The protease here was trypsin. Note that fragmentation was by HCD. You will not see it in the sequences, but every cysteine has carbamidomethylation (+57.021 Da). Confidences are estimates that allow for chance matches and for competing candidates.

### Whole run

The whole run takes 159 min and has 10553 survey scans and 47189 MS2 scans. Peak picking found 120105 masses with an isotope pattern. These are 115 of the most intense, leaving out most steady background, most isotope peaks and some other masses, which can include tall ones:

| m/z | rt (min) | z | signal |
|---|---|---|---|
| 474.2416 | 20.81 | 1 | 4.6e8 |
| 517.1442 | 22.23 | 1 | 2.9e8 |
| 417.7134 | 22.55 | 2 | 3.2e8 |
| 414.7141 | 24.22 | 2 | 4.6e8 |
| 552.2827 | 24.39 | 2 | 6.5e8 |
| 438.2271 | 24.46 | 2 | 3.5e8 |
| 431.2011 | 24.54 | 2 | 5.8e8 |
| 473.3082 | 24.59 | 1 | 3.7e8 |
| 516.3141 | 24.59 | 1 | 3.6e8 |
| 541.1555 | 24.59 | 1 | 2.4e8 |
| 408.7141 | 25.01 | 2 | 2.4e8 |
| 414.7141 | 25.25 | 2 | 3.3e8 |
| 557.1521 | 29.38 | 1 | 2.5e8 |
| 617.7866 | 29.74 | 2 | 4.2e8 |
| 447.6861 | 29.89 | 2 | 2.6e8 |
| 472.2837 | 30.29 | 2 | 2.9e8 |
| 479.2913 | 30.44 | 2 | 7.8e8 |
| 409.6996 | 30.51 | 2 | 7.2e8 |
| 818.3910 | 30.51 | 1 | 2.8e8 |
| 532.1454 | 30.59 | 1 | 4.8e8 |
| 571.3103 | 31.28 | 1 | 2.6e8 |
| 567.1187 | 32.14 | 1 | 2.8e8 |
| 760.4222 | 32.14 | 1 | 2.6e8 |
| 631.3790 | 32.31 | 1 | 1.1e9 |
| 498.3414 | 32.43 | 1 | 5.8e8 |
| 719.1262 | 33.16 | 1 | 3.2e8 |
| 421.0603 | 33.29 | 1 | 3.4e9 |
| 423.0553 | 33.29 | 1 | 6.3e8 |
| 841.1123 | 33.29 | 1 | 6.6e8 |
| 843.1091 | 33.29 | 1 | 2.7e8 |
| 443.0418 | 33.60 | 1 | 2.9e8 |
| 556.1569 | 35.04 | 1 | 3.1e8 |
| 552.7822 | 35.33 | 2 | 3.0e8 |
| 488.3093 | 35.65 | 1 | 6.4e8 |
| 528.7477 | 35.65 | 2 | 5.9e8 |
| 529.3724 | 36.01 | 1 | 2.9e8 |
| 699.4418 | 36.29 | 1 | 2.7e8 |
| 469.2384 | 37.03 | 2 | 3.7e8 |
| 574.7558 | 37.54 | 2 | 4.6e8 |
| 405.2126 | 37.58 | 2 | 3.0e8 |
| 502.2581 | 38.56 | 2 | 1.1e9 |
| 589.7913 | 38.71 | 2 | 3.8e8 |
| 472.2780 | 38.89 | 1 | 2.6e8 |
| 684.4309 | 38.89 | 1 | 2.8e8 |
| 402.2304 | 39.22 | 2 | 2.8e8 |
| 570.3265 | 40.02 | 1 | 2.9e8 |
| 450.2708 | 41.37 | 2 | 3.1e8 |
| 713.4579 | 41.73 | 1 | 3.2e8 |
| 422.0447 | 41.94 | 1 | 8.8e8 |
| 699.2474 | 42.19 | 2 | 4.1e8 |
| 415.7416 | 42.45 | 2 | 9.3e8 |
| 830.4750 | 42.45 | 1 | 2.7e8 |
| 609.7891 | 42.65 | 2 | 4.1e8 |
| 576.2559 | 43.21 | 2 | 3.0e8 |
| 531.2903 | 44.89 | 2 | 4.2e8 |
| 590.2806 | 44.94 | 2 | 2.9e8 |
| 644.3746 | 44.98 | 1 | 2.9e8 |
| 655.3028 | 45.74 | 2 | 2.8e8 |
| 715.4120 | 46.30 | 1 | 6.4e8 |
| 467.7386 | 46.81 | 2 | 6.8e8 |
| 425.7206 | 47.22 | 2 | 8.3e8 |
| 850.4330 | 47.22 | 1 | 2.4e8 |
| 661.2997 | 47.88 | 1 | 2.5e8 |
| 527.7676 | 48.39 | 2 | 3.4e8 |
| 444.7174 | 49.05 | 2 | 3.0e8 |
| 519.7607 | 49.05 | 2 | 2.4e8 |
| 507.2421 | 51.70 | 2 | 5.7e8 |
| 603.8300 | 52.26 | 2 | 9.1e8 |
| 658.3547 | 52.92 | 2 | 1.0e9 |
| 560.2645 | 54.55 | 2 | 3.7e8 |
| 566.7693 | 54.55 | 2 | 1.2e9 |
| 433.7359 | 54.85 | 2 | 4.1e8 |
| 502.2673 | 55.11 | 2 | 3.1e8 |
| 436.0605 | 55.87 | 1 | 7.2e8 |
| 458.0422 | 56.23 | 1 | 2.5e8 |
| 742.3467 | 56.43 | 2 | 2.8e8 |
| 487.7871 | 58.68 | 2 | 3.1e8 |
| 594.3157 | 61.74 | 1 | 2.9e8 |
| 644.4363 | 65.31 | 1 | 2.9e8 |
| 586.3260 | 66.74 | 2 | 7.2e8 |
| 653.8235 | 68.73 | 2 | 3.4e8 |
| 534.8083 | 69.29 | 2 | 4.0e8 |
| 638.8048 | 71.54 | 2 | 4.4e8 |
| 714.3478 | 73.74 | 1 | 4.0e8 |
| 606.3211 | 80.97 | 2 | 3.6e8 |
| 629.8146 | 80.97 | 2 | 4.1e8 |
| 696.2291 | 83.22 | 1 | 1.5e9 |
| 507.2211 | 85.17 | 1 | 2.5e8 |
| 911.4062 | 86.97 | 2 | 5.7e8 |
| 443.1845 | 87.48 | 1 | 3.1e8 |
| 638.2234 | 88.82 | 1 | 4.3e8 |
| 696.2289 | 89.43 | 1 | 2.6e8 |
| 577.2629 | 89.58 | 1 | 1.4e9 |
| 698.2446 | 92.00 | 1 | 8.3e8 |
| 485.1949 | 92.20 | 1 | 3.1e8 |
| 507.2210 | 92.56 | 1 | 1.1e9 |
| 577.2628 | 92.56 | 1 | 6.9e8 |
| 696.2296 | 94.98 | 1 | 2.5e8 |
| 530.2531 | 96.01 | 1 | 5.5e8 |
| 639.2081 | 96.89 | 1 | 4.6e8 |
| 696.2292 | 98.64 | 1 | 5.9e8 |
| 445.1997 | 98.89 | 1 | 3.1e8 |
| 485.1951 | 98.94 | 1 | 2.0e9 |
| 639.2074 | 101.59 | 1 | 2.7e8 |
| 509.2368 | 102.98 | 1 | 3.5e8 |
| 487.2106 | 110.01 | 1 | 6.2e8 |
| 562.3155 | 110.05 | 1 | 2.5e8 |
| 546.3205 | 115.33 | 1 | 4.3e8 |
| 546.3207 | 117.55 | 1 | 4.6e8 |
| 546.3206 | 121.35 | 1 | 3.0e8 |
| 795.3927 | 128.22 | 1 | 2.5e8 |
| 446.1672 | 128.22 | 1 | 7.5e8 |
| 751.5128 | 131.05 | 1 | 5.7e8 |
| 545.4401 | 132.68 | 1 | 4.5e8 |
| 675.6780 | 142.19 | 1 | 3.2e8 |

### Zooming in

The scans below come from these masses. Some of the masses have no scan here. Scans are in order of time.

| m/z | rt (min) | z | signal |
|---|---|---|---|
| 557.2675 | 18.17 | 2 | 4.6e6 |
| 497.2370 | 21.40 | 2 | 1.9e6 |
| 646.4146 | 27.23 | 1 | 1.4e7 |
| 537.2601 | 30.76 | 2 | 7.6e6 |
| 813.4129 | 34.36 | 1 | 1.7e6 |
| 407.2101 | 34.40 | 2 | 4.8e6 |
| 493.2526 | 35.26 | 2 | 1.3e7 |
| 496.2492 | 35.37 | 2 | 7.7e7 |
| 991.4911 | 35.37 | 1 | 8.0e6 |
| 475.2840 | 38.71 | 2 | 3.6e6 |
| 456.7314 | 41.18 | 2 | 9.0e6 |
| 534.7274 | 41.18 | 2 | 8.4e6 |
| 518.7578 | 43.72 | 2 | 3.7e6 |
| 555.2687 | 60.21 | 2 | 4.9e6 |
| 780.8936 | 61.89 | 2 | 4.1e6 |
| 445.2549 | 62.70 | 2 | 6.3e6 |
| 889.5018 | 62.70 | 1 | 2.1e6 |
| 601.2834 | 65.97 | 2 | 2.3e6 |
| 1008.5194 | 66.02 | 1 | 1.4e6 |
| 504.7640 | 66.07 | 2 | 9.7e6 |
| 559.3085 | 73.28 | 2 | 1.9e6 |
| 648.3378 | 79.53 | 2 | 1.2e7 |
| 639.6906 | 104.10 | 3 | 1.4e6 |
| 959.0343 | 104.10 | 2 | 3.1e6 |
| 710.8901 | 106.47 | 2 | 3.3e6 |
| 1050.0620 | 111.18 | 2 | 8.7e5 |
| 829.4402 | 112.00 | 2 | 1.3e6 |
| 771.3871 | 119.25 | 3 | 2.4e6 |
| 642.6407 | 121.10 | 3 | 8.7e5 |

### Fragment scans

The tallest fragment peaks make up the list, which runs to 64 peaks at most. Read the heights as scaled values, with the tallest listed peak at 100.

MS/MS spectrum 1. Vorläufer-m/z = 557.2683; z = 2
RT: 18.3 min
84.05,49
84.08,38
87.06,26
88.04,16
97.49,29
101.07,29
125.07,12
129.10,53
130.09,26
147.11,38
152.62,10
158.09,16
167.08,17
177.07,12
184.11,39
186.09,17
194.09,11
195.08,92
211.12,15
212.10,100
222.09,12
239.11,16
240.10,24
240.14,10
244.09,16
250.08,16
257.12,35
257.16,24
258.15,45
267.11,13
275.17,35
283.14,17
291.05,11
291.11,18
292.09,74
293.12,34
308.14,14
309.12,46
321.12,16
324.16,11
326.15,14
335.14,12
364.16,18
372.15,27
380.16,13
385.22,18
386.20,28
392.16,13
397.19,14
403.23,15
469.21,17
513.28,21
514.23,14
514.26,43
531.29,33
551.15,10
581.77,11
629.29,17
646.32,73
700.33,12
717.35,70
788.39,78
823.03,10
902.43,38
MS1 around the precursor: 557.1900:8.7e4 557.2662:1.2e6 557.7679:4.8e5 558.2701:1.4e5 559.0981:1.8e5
Ions assigned:
212.10 b2+
195.08 b2-NH3+
788.39 y7+
646.32 y5+
717.35 y6+
129.10 y1-H2O+
84.05 Q-NH3 immonium
309.12 b3-NH3+
258.15 y2-NH3+
514.26 y4-NH3+
184.11 a2+
84.08 K-NH3 immonium
902.43 y8+
147.11 y1+
275.17 y2+
257.12 QQ internal
531.29 y4+
101.07 Q immonium
386.20 y3-NH3+
372.15 DQQ internal
87.06 a1+
130.09 y1-NH3+
257.16 y2-H2O+
513.28 y4-H2O+
385.22 y3-H2O+
469.21 PNAAD internal
629.29 y5-NH3+
283.14 PNA internal
186.09 NA internal
244.09 DQ internal
158.09 NA-CO internal
88.04 D immonium
403.23 y3+
326.15 b3+
308.14 b3-H2O+
397.19 b4+
380.16 b4-NH3+
700.33 y6-NH3+
194.09 b2-H2O+
Possible sequences: {"NPNAADQQQK": "firm"}

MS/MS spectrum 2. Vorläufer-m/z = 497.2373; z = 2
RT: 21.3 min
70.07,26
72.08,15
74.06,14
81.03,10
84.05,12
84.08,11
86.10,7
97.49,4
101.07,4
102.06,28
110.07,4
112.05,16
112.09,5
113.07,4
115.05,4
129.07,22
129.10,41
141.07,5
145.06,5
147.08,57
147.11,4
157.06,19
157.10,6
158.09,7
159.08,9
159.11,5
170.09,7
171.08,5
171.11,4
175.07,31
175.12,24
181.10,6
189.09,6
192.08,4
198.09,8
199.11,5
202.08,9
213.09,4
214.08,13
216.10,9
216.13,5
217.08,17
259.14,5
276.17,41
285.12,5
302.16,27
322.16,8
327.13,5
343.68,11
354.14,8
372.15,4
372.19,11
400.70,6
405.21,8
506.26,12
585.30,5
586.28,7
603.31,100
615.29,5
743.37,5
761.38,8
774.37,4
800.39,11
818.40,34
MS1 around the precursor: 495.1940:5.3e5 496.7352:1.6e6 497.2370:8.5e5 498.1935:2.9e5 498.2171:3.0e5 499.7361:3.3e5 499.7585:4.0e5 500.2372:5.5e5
Ions assigned:
129.10 y1-H2O+
102.06 E immonium
70.07 P immonium
214.08 b3-H2O+
84.05 E-H2O immonium
343.68 y6-H2O++
372.19 y7-H2O++
84.08 K-NH3 immonium
761.38 y7+
743.37 y7-H2O+
145.06 b2+
147.11 y1+
Possible sequences: {"SGSGSEPPFK isolated at M+1": "tentative"}

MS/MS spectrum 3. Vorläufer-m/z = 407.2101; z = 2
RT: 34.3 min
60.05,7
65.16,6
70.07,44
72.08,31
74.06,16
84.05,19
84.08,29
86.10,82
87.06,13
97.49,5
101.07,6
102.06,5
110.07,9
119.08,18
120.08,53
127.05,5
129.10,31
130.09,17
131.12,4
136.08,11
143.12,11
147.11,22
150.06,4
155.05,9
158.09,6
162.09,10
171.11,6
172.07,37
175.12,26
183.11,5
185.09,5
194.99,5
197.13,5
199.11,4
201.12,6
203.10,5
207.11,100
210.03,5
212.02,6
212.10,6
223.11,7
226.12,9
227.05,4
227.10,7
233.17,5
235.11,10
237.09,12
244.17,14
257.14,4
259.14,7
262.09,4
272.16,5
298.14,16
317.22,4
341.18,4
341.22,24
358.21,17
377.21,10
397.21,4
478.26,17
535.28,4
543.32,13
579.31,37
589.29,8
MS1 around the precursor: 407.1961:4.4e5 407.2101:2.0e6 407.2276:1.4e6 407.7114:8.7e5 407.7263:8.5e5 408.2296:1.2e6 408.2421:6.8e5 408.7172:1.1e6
Ions assigned:
207.11 a2+
120.08 F immonium
579.31 y5+
175.12 y1+
478.26 y4+
74.06 T immonium
377.21 y3+
235.11 b2+
259.14 y2-NH3+
60.05 a1+
158.09 y1-NH3+
Possible sequences: {"SFTTTTR": "good"}

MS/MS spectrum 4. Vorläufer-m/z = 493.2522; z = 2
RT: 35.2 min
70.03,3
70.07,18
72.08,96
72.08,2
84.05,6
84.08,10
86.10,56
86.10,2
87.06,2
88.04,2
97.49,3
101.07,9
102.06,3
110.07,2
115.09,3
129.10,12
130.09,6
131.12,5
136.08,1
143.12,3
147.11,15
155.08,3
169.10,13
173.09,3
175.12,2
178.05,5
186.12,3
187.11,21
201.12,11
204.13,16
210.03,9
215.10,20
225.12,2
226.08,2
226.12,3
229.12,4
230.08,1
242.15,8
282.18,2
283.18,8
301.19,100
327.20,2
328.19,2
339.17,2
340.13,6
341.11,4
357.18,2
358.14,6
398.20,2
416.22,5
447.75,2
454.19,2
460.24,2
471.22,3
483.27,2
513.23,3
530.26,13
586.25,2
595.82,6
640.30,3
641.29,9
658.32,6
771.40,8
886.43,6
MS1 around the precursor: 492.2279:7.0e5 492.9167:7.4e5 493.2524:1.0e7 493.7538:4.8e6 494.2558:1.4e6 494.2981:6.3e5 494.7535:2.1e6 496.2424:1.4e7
Ions assigned:
301.19 y3+
72.08 V immonium
86.10 L/I immonium
187.11 a2+
215.10 b2+
70.07 P immonium
204.13 y2+
147.11 y1+
530.26 y5+
129.10 y1-H2O+
201.12 DL-CO internal
84.08 K-NH3 immonium
641.29 y6-NH3+
101.07 Q immonium
771.40 y7+
242.15 LQ internal
283.18 y3-H2O+
658.32 y6+
358.14 QND internal
84.05 Q-NH3 immonium
886.43 y8+
130.09 y1-NH3+
416.22 y4+
229.12 DL internal
471.22 DLQN internal
155.08 PG internal
640.30 y6-H2O+
186.12 y2-H2O+
513.23 y5-NH3+
357.18 DLQ internal
88.04 D immonium
87.06 N immonium
328.19 b3+
398.20 y4-H2O+
230.08 ND internal
Possible sequences: {"VDLQNDPGK": "firm"}

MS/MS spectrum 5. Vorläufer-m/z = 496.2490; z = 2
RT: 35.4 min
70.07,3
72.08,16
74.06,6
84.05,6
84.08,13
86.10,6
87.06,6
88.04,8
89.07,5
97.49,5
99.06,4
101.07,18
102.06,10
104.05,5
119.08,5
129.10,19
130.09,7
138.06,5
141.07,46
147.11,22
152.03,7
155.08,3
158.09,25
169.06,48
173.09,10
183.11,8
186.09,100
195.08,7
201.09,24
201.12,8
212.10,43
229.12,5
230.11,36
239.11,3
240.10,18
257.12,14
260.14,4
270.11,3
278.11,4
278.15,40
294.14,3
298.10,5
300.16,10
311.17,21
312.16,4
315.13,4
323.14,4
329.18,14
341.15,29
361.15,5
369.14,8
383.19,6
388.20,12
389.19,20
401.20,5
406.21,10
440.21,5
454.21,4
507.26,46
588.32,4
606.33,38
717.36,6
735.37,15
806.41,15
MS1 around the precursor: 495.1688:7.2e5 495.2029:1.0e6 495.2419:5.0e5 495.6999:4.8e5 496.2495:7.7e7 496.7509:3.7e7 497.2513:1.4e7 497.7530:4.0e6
Ions assigned:
186.09 b2+
169.06 b2-NH3+
278.15 y2+
606.33 y5+
158.09 a2+
201.09 AE internal
147.11 y1+
311.17 LSQ-H2O internal
389.19 y3-NH3+
129.10 y1-H2O+
101.07 Q immonium
240.10 b3-NH3+
735.37 y6+
806.41 y7+
329.18 LSQ internal
257.12 b3+
84.08 K-NH3 immonium
388.20 y3-H2O+
406.21 y3+
173.09 AE-CO internal
102.06 E immonium
369.14 b4-NH3+
183.11 LS-H2O internal
201.12 LS internal
130.09 y1-NH3+
84.05 E-H2O immonium
86.10 L/I immonium
717.36 y6-H2O+
87.06 N immonium
104.05 M immonium
401.20 AELS internal
260.14 y2-H2O+
315.13 NAE internal
588.32 y5-H2O+
239.11 b3-H2O+
Possible sequences: {"ANAELSQMK": "firm"}

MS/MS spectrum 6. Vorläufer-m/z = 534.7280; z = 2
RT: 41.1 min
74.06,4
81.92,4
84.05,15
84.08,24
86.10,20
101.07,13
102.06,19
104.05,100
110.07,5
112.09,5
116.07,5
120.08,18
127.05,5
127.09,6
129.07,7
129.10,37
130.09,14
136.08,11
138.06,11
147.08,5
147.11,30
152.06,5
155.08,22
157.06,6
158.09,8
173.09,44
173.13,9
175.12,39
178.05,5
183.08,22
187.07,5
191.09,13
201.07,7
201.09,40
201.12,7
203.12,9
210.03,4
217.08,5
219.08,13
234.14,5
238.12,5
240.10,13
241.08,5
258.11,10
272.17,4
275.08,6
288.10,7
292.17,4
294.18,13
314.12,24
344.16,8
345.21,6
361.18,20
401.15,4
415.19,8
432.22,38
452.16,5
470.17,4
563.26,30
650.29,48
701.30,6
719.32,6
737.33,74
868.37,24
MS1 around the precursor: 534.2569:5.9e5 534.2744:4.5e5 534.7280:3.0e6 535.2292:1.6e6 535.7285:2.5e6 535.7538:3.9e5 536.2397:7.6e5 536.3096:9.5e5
Ions assigned:
104.05 M immonium
737.33 y7+
650.29 y6+
173.09 a2+
201.09 b2+
175.12 y1+
432.22 y4+
563.26 y5+
314.12 b3-H2O+
868.37 y8+
183.08 b2-H2O+
361.18 y3+
102.06 a1+
84.05 E-H2O immonium
101.07 AG-CO internal
191.09 MS-CO internal
219.08 MS internal
240.10 AGE-H2O internal
258.11 AGE internal
344.16 y3-NH3+
415.19 y4-NH3+
158.09 y1-NH3+
129.07 AG internal
201.07 MS-H2O internal
719.32 y7-H2O+
187.07 GE internal
112.09 R-NH3 immonium
401.15 b4-H2O+
Possible sequences: {"EAMSSMAGER": "firm"}

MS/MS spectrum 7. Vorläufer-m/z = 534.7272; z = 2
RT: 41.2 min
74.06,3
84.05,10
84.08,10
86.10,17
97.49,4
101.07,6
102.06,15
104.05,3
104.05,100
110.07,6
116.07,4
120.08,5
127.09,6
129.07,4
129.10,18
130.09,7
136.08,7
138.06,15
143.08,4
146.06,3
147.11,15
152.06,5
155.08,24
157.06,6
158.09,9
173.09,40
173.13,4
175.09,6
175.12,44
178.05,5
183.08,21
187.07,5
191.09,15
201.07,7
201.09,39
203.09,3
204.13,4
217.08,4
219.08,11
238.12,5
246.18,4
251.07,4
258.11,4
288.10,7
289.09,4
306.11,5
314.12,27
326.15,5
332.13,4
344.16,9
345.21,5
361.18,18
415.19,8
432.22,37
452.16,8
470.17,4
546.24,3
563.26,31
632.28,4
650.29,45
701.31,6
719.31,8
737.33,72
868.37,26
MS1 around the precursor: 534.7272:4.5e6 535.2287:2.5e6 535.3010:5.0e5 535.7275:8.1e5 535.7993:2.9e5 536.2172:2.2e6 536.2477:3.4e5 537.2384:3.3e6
The same precursor as scan 6 and at about the same time. Recurring here: that scan's b2+, y1+, y3+, y4+, y5+, y6+, y7+ and y8+.
Ions assigned:
104.05 M immonium
737.33 y7+
650.29 y6+
175.12 y1+
173.09 a2+
201.09 b2+
432.22 y4+
563.26 y5+
314.12 b3-H2O+
868.37 y8+
183.08 b2-H2O+
361.18 y3+
191.09 MS-CO internal
102.06 a1+
219.08 MS internal
84.05 E-H2O immonium
344.16 y3-NH3+
158.09 y1-NH3+
415.19 y4-NH3+
719.31 y7-H2O+
288.10 MSS-H2O internal
201.07 MS-H2O internal
175.09 AM-CO internal
101.07 AG-CO internal
306.11 MSS internal
187.07 GE internal
129.07 AG internal
632.28 y6-H2O+
332.13 b3+
258.11 AGE internal
203.09 AM internal
546.24 y5-NH3+
Possible sequences: {"EAMSSMAGER": "firm"}

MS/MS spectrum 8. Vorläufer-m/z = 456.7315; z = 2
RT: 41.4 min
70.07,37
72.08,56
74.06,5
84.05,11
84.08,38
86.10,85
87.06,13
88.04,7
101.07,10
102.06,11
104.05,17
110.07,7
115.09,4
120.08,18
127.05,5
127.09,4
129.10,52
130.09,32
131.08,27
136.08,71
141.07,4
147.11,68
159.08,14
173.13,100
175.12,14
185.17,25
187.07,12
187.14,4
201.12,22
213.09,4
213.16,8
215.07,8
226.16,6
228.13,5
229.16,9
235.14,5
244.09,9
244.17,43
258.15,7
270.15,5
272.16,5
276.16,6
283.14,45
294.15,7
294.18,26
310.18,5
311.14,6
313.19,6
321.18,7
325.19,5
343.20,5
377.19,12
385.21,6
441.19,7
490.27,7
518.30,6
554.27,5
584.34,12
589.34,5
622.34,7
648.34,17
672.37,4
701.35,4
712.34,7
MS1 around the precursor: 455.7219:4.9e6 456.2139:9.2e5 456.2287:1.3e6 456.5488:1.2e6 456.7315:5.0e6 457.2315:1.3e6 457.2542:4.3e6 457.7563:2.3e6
Ions assigned:
86.10 L/I immonium
147.11 y1+
129.10 y1-H2O+
84.08 K-NH3 immonium
130.09 y1-NH3+
131.08 a2+
104.05 M immonium
159.08 b2+
622.34 y6+
321.18 y3+
74.06 T immonium
141.07 b2-H2O+
Possible sequences: {"SAMTSLSSK isolated at M+1": "fair"}

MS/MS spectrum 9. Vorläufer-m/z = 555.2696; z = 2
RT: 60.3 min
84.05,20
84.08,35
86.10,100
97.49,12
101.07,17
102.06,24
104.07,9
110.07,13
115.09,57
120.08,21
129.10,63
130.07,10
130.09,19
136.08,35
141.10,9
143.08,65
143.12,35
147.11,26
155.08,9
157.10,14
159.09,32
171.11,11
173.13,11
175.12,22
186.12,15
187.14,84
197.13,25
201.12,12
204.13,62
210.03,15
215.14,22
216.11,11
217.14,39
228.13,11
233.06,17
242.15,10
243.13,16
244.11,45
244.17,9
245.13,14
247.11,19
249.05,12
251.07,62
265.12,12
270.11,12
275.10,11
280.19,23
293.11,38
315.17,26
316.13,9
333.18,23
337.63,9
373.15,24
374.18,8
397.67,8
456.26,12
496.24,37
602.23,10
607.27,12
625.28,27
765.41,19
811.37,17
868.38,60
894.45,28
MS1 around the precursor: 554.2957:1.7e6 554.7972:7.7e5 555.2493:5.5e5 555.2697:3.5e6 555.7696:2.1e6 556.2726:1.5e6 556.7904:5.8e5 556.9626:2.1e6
Ions assigned:
143.08 b2+
129.10 y1-H2O+
204.13 y2+
868.38 y7+
115.09 a2+
496.24 y4+
136.08 Y immonium
84.08 K-NH3 immonium
159.09 W immonium
625.28 y5+
315.17 y3-H2O+
147.11 y1+
373.15 GWE internal
102.06 E immonium
333.18 y3+
84.05 E-H2O immonium
130.09 y1-NH3+
811.37 y6+
186.12 y2-H2O+
607.27 y5-H2O+
228.13 AVG internal
242.15 b3+
397.67 y6-NH3++
Possible sequences: {"AAVGWEYEGK": "firm"}

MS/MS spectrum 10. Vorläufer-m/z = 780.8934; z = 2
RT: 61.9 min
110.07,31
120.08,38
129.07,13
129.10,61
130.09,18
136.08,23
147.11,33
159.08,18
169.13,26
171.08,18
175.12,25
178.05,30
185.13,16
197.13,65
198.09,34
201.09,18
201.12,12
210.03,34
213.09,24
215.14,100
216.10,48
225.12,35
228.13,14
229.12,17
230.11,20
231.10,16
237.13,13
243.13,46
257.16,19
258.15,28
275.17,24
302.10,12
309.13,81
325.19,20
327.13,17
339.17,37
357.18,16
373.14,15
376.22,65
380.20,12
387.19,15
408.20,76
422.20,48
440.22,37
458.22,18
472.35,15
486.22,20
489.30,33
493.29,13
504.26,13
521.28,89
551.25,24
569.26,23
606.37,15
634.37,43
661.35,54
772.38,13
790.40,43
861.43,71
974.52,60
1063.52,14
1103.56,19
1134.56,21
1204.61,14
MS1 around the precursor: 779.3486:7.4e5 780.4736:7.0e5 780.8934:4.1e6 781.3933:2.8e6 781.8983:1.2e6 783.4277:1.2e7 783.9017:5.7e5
Ions assigned:
215.14 a2+
861.43 y8+
376.22 y3+
129.10 y1-H2O+
974.52 y9+
661.35 y6+
216.10 NT internal
243.13 b2+
790.40 y7+
440.22 b4-H2O+
339.17 b3-H2O+
225.12 b2-H2O+
198.09 NT-H2O internal
147.11 y1+
489.30 y4+
258.15 y2-NH3+
275.17 y2+
213.09 TE-H2O internal
569.26 b5-H2O+
230.11 TQ internal
1103.56 y10+
257.16 y2-H2O+
130.09 y1-NH3+
458.22 b4+
201.09 AE internal
229.12 DI internal
357.18 b3+
231.10 TE internal
185.13 LA internal
387.19 y7-NH3++
373.14 AEGD internal
1204.61 y11+
228.13 LN internal
772.38 precursor-NH3++
302.10 EGD internal
201.12 DI-CO internal
Possible sequences: {"ELNTELAEGDITQK": "firm"}

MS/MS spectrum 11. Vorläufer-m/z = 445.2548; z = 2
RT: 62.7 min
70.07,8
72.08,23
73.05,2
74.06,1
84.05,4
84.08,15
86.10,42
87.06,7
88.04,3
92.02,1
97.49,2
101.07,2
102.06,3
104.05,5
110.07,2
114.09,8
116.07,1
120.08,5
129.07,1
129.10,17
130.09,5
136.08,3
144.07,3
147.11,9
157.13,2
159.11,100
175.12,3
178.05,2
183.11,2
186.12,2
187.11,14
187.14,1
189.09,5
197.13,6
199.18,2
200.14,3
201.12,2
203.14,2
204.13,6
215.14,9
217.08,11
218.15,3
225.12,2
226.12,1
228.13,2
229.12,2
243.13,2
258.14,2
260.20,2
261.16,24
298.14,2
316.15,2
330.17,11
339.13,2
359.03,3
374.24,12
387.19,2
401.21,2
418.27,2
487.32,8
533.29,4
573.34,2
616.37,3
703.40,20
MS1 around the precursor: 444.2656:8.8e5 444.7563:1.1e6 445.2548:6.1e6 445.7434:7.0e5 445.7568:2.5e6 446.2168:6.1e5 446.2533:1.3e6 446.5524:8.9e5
Ions assigned:
159.11 a2+
86.10 L/I immonium
261.16 y3+
72.08 V immonium
703.40 y7+
129.10 y1-H2O+
84.08 K-NH3 immonium
187.11 b2+
374.24 y4+
217.08 SE internal
330.17 SEL internal
147.11 y1+
215.14 EL-CO internal
487.32 y5+
204.13 y2+
130.09 y1-NH3+
189.09 SE-CO internal
84.05 E-H2O immonium
102.06 E immonium
616.37 y6+
298.14 VSE-H2O internal
243.13 EL internal
186.12 y2-H2O+
228.13 LGG internal
316.15 VSE internal
225.12 EL-H2O internal
Possible sequences: {"SVSELLGGK": "firm"}

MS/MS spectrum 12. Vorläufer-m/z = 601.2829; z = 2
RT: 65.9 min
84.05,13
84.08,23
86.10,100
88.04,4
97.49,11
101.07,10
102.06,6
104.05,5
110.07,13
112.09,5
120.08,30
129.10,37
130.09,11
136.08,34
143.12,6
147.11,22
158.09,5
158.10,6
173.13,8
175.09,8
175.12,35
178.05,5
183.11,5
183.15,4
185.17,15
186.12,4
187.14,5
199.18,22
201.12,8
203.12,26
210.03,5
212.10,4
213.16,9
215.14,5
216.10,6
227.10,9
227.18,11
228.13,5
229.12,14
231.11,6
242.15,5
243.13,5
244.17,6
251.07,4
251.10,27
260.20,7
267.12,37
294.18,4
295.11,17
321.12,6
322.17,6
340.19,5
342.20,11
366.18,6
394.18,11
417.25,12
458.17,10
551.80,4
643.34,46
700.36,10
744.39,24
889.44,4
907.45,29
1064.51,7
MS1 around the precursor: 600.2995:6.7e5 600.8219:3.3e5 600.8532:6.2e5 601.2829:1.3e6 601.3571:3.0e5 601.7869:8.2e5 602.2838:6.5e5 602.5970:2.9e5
Ions assigned:
86.10 L/I immonium
643.34 y5+
267.12 a2+
175.12 y1+
136.08 Y immonium
120.08 F immonium
907.45 y7+
744.39 y6+
295.11 b2+
84.05 E-H2O immonium
417.25 y3+
394.18 b3-CH4SO+
458.17 b3+
227.10 PE internal
322.17 y5++
102.06 E immonium
231.11 b2-CH4SO+
243.13 EI internal
104.05 M immonium
158.09 y1-NH3+
340.19 PEI internal
112.09 R-NH3 immonium
215.14 EI-CO internal
889.44 y7-H2O+
Possible sequences: {"M(ox)FYTPEIER": "firm"}

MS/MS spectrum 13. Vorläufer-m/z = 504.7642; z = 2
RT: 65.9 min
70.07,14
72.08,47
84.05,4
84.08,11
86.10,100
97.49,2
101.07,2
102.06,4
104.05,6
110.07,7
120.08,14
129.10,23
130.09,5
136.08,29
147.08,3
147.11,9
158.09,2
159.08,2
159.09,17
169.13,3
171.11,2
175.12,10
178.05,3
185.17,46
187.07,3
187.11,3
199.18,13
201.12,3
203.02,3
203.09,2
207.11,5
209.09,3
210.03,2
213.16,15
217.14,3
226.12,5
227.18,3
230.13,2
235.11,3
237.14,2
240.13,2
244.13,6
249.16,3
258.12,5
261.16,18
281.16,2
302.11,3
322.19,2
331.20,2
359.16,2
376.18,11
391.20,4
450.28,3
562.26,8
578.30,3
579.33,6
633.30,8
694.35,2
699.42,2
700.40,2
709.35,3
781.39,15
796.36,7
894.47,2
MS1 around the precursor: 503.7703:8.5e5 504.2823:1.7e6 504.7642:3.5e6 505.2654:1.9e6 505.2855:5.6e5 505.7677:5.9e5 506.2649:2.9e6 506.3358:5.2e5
Ions assigned:
86.10 L/I immonium
72.08 V immonium
185.17 a2+
136.08 Y immonium
129.10 y1-H2O+
261.16 y2+
159.09 W immonium
213.16 b2+
84.08 K-NH3 immonium
376.18 y3+
147.11 y1+
562.26 y4+
633.30 y5+
796.36 y6+
244.13 y2-NH3+
130.09 y1-NH3+
207.11 YA-CO internal
258.12 AW internal
302.11 WD internal
235.11 YA internal
359.16 y3-NH3+
230.13 AW-CO internal
Possible sequences: {"VLYAWDNK": "good"}

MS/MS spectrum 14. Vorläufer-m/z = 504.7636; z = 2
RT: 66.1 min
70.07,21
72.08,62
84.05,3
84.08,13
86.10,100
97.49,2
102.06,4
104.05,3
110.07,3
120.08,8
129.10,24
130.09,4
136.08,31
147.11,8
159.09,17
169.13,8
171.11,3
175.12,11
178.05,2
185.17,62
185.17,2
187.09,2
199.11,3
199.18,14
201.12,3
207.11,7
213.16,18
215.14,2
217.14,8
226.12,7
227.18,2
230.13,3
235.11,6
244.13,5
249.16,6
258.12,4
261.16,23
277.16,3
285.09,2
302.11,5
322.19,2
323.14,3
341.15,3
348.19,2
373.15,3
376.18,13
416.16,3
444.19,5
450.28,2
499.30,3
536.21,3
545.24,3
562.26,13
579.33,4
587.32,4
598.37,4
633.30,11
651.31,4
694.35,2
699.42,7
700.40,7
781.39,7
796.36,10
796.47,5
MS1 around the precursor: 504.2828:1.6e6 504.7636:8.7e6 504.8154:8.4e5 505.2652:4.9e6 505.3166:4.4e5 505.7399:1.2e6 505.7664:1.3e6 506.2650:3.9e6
Same precursor as scan 13 and at about the same time. Shared peaks include scan 13's b2+, y1+, y2+, y3+, y4+, y5+ and y6+.
Ions assigned:
86.10 L/I immonium
185.17 a2+
72.08 V immonium
136.08 Y immonium
129.10 y1-H2O+
261.16 y2+
213.16 b2+
159.09 W immonium
562.26 y4+
84.08 K-NH3 immonium
376.18 y3+
633.30 y5+
796.36 y6+
147.11 y1+
207.11 YA-CO internal
235.11 YA internal
249.16 LY-CO internal
302.11 WD internal
244.13 y2-NH3+
258.12 AW internal
130.09 y1-NH3+
373.15 AWD internal
416.16 WDN internal
230.13 AW-CO internal
545.24 y4-NH3+
277.16 LY internal
536.21 YAWD internal
348.19 LYA internal
Possible sequences: {"VLYAWDNK": "good"}

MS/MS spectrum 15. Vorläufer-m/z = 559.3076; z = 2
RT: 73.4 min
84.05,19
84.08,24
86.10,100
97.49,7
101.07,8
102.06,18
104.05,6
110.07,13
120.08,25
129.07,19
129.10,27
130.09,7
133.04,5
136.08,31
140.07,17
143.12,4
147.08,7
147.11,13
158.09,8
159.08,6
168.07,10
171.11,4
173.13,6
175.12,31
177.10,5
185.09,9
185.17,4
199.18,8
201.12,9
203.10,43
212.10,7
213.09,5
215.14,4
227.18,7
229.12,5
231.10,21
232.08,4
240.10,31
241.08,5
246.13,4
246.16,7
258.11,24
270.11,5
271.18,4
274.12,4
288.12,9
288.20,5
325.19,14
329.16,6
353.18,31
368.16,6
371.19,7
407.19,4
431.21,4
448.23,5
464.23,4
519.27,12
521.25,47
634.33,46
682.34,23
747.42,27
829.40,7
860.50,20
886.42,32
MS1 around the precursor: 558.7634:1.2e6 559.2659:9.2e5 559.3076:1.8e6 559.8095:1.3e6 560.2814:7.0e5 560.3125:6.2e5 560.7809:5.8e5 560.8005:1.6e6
Ions assigned:
86.10 L/I immonium
521.25 y5+
634.33 y6+
175.12 y1+
240.10 b2-H2O+
353.18 b3-H2O+
747.42 y7+
258.11 b2+
860.50 y8+
84.05 E-H2O immonium
102.06 a1+
199.18 LL-CO internal
158.09 y1-NH3+
101.07 Q immonium
246.16 y2+
227.18 LL internal
371.19 b3+
104.05 M immonium
241.08 b2-NH3+
143.12 IG-CO internal
171.11 IG internal
464.23 y4+
Possible sequences: {"EQLLIGSMAR": "firm"}

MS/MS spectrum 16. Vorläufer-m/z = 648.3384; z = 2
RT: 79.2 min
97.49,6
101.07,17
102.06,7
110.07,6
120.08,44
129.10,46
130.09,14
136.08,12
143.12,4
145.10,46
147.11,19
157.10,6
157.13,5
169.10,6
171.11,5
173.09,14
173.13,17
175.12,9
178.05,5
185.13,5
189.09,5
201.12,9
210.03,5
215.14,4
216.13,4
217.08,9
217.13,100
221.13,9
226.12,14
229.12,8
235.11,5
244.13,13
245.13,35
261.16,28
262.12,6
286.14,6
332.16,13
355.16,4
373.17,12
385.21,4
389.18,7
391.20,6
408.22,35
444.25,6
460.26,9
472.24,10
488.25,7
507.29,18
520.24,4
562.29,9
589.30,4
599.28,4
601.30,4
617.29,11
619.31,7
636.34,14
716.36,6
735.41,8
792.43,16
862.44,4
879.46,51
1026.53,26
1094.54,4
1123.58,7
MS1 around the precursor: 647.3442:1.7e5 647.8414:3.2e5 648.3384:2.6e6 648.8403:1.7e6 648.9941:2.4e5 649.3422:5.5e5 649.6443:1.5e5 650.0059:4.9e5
Ions assigned:
217.13 PF-CO internal
879.46 y8+
129.10 y1-H2O+
145.10 a2+
120.08 F immonium
408.22 y3+
245.13 PF internal
261.16 y2+
1026.53 y9+
147.11 y1+
507.29 y4+
792.43 y7+
130.09 y1-NH3+
173.09 b2+
636.34 y5+
332.16 PFS internal
244.13 y2-NH3+
373.17 SGVE internal
617.29 PFSGVE internal
201.12 VE-CO internal
562.29 y10++
229.12 VE internal
735.41 y6+
1123.58 y10+
102.06 E immonium
389.18 PFSG internal
619.31 y5-NH3+
488.25 PFSGV internal
169.10 AP internal
286.14 GVE internal
391.20 y3-NH3+
157.10 GV internal
262.12 FN internal
235.11 FS internal
385.21 GVEV internal
589.30 y11-NH3++
862.44 y8-NH3+
Possible sequences: {"TAPFSGVEVFNK": "firm"}

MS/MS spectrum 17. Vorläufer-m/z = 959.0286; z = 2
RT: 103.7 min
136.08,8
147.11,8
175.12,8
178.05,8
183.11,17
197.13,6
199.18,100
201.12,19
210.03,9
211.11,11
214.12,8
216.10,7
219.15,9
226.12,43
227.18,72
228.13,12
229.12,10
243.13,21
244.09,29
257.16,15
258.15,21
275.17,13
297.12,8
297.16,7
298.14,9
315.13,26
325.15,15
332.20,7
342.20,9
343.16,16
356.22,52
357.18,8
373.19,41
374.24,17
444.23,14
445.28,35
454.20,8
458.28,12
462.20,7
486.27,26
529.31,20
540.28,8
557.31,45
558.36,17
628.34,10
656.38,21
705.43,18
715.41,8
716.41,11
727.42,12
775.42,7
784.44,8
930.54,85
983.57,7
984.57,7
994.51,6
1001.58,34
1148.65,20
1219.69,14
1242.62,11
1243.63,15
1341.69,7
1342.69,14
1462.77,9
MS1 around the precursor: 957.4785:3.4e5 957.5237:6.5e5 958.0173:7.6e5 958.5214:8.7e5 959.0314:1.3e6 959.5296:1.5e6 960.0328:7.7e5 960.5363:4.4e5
Ions assigned:
199.18 a2+
930.54 y8+
227.18 b2+
356.22 b3+
557.31 PQFIA internal
226.12 PQ internal
373.19 PQF internal
445.28 y4+
1001.58 y9+
244.09 NE internal
315.13 NEA internal
486.27 PQFI internal
656.38 PQFIAV internal
243.13 IE internal
258.15 y2-NH3+
1148.65 y10+
201.12 EV-CO internal
705.43 y6+
374.24 y3+
558.36 y5+
343.16 EVN internal
257.16 y2-H2O+
325.15 EVN-H2O internal
1219.69 y11+
444.23 FAPQ internal
275.17 y2+
228.13 VQ internal
211.11 EV-H2O internal
229.12 EV internal
1462.77 y13+
342.20 IEV internal
297.12 NEA-H2O internal
147.11 y1+
214.12 VN internal
297.16 APQ internal
1341.69 b12-H2O+
332.20 FIA internal
462.20 NEAF internal
216.10 NE-CO internal
Possible sequences: {"LIEVNEAFAPQFIAVQK": "firm"}

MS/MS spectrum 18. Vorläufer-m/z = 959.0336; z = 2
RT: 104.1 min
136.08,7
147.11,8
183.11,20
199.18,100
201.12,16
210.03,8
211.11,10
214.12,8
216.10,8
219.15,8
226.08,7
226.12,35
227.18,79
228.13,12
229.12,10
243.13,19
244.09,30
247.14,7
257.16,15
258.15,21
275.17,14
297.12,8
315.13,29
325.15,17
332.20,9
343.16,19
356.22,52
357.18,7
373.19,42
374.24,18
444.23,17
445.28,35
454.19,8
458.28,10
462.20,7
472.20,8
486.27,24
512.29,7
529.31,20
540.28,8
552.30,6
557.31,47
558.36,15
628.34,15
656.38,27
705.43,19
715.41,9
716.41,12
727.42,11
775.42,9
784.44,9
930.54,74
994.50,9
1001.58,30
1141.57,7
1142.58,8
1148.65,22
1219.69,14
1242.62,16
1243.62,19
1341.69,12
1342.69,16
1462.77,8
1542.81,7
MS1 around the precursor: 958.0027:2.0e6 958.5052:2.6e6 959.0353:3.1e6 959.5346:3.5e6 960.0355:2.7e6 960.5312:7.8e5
The same precursor as scan 17 and at about the same time. The peaks in common include that scan's y4+, y5+, y6+, y8+, y9+, y10+, y11+ and y13+.
Ions assigned:
199.18 a2+
227.18 b2+
930.54 y8+
356.22 b3+
557.31 PQFIA internal
373.19 PQF internal
226.12 PQ internal
445.28 y4+
1001.58 y9+
244.09 NE internal
315.13 NEA internal
656.38 PQFIAV internal
486.27 PQFI internal
1148.65 y10+
258.15 y2-NH3+
343.16 EVN internal
705.43 y6+
243.13 IE internal
374.24 y3+
325.15 EVN-H2O internal
444.23 FAPQ internal
1342.69 b12-H2O+ iso1
201.12 EV-CO internal
558.36 y5+
257.16 y2-H2O+
275.17 y2+
1219.69 y11+
228.13 VQ internal
1341.69 b12-H2O+
211.11 EV-H2O internal
229.12 EV internal
332.20 FIA internal
147.11 y1+
214.12 VN internal
1462.77 y13+
216.10 NE-CO internal
297.12 NEA-H2O internal
472.20 EVNE internal
226.08 NE-H2O internal
462.20 NEAF internal
552.30 b5-NH3+
Possible sequences: {"LIEVNEAFAPQFIAVQK": "firm"}

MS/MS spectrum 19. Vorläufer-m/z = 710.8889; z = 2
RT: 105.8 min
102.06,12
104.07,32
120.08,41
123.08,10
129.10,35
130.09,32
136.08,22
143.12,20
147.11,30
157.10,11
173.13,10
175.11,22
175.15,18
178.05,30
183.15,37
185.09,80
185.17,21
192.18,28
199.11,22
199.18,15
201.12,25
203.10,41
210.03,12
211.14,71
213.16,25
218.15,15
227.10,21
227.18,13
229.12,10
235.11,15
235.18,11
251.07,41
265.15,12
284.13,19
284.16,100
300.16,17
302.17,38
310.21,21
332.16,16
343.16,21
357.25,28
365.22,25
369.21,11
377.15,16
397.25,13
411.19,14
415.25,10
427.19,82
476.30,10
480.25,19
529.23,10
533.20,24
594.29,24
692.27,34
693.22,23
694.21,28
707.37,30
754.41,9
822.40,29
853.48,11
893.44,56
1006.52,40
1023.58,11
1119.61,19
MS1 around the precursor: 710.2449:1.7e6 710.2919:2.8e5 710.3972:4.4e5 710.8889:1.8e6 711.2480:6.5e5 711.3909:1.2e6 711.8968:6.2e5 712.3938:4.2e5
Ions assigned:
284.16 b3-H2O+
185.09 b2-H2O+
893.44 y8+
203.10 b2+
120.08 F immonium
1006.52 y9+
302.17 b3+
129.10 y1-H2O+
130.09 y1-NH3+
707.37 y6+
147.11 y1+
822.40 y7+
213.16 VL internal
365.22 y3+
201.12 y2-NH3+
594.29 y5+
175.11 a2+
343.16 DIN internal
185.17 VL-CO internal
480.25 y4+
1119.61 y10+
300.16 LAD internal
377.15 NDF internal
218.15 y2+
199.18 LL-CO internal
227.18 LL internal
397.25 b4-H2O+
415.25 b4+
229.12 DI internal
Possible sequences: {"TTVLLADINDFAK": "firm"}

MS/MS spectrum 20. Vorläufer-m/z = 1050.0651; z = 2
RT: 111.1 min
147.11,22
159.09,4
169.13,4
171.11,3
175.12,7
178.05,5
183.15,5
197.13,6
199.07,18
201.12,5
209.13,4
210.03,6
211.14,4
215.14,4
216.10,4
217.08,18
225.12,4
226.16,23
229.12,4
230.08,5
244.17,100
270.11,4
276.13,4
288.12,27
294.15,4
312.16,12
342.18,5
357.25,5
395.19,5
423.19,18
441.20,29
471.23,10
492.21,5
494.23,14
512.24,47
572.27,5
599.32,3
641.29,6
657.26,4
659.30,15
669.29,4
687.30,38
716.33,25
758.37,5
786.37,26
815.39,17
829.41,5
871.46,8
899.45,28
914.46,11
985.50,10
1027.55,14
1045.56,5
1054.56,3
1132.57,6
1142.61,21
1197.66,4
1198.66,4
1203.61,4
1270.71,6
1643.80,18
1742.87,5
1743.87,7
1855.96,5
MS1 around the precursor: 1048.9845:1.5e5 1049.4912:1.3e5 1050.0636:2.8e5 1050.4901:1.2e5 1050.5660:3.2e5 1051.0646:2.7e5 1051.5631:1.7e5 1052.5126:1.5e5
Ions assigned:
244.17 y2+
512.24 b5+
687.30 PPFETD internal
441.20 b4+
288.12 SEA internal
716.33 b7+
226.16 y2-H2O+
147.11 y1+
1142.61 y10+
199.07 SE-H2O internal
217.08 SE internal
423.19 b4-H2O+
1643.80 b15+
659.30 b6+
1027.55 y9-H2O+
494.23 b5-H2O+
312.16 b3+
471.23 PPFE internal
1743.87 b16+ iso1
641.29 b6-H2O+
197.13 a2+
1270.71 y11+
1855.96 b17+
1742.87 b16+
342.18 PPF internal
829.41 b8+
572.27 PPFET internal
357.25 y3+
183.15 IP-CO internal
201.12 IS internal
1045.56 y9+
270.11 SEA-H2O internal
294.15 b3-H2O+
276.13 AFG internal
225.12 b2+
211.14 IP internal
171.11 GI internal
1054.56 b10+
Possible sequences: {"(pyro)-QISEAFGIKPPFETDVIPK": "firm"}

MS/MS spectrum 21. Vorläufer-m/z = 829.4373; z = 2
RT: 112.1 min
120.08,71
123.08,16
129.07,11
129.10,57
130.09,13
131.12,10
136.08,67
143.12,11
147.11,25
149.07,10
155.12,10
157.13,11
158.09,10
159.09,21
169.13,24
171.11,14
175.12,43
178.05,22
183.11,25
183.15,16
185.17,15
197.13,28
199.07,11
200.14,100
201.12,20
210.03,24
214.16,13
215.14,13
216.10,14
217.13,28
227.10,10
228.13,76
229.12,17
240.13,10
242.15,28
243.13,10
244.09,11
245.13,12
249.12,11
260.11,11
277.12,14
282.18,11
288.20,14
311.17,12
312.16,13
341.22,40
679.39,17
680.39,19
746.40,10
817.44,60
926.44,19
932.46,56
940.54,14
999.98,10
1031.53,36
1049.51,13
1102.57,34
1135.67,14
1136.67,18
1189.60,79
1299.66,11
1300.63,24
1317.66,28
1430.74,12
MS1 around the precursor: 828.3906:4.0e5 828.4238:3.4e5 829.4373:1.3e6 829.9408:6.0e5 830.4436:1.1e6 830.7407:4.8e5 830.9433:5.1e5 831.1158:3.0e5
Ions assigned: no ion series assigned
Possible sequences: no reliable match

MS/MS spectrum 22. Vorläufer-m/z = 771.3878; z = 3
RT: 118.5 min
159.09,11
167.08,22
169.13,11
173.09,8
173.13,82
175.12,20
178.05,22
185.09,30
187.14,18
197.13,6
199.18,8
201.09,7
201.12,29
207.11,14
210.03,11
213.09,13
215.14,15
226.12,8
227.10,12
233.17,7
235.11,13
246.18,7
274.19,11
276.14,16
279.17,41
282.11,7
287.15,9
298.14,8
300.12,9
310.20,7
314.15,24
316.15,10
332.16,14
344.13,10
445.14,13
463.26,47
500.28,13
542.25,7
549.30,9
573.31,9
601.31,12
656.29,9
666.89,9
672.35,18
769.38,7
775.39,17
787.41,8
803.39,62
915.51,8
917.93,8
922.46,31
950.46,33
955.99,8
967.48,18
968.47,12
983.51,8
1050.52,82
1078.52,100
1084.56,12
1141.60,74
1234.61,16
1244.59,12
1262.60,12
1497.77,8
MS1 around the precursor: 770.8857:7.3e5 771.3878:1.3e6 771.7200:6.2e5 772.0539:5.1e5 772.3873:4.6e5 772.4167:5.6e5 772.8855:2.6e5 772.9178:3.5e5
Ions assigned: no ion series assigned
Possible sequences: none found

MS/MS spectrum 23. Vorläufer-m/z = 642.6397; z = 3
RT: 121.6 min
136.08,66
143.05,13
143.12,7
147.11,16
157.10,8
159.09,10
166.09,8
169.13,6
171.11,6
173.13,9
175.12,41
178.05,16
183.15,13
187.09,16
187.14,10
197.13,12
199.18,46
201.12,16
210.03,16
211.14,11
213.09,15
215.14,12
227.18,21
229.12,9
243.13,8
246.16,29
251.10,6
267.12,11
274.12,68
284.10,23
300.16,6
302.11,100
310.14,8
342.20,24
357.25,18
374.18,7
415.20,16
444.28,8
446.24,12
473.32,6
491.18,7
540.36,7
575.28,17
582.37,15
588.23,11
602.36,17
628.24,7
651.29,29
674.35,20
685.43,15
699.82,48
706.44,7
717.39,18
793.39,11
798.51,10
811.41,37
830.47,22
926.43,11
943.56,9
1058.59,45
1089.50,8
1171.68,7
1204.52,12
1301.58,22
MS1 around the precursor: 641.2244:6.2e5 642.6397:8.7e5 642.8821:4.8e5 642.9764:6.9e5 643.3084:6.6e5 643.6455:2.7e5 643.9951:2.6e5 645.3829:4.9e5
Ions assigned:
302.11 b2+
274.12 a2+
136.08 Y immonium
699.82 y12++
199.18 II-CO internal
175.12 y1+
811.41 y7+
651.29 y11++
246.16 y2+
284.10 b2-H2O+
1301.58 y11+
227.18 II internal
674.35 y6+
575.28 y5+
201.12 VE-CO internal
415.20 b3+
213.09 PD internal
183.15 IP-CO internal
1204.52 y10+
446.24 y4+
588.23 PPDYD internal
211.14 IP internal
926.43 y8+
793.39 y7-H2O+
159.09 W immonium
229.12 VE internal
310.14 PPD internal
1089.50 y9+
628.24 PDYDH internal
491.18 PDYD internal
300.16 VEA internal
Possible sequences: {"DWIIPPDYDHVEAEAR": "firm"}

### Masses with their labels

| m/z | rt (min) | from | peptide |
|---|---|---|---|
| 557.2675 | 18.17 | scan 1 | NPNAADQQQK |
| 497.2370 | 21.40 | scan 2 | SGSGSEPPFK isolated at M+1 (only a guess) |
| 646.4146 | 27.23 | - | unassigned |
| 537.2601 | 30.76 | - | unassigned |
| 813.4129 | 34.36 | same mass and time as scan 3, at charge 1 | SFTTTTR |
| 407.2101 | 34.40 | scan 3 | SFTTTTR |
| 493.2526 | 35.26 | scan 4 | VDLQNDPGK |
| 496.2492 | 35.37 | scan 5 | ANAELSQMK |
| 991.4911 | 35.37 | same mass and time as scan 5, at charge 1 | ANAELSQMK |
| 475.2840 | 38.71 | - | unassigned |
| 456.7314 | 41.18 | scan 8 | SAMTSLSSK isolated at M+1 (uncertain) |
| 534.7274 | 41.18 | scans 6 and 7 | EAMSSMAGER |
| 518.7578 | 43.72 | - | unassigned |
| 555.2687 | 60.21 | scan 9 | AAVGWEYEGK |
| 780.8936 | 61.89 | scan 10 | ELNTELAEGDITQK |
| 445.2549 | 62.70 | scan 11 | SVSELLGGK |
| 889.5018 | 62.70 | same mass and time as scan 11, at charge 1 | SVSELLGGK |
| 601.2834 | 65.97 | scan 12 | M(ox)FYTPEIER |
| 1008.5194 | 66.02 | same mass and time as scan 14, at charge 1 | VLYAWDNK |
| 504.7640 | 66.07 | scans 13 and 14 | VLYAWDNK |
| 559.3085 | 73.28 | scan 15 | EQLLIGSMAR |
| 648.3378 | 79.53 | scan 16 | TAPFSGVEVFNK |
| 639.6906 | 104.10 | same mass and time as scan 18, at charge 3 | LIEVNEAFAPQFIAVQK |
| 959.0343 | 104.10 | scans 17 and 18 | LIEVNEAFAPQFIAVQK |
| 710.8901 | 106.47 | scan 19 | TTVLLADINDFAK |
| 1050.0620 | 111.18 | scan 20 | (pyro)-QISEAFGIKPPFETDVIPK |
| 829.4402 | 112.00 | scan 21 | unassigned |
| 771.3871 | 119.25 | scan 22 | unassigned |
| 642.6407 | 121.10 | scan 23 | DWIIPPDYDHVEAEAR |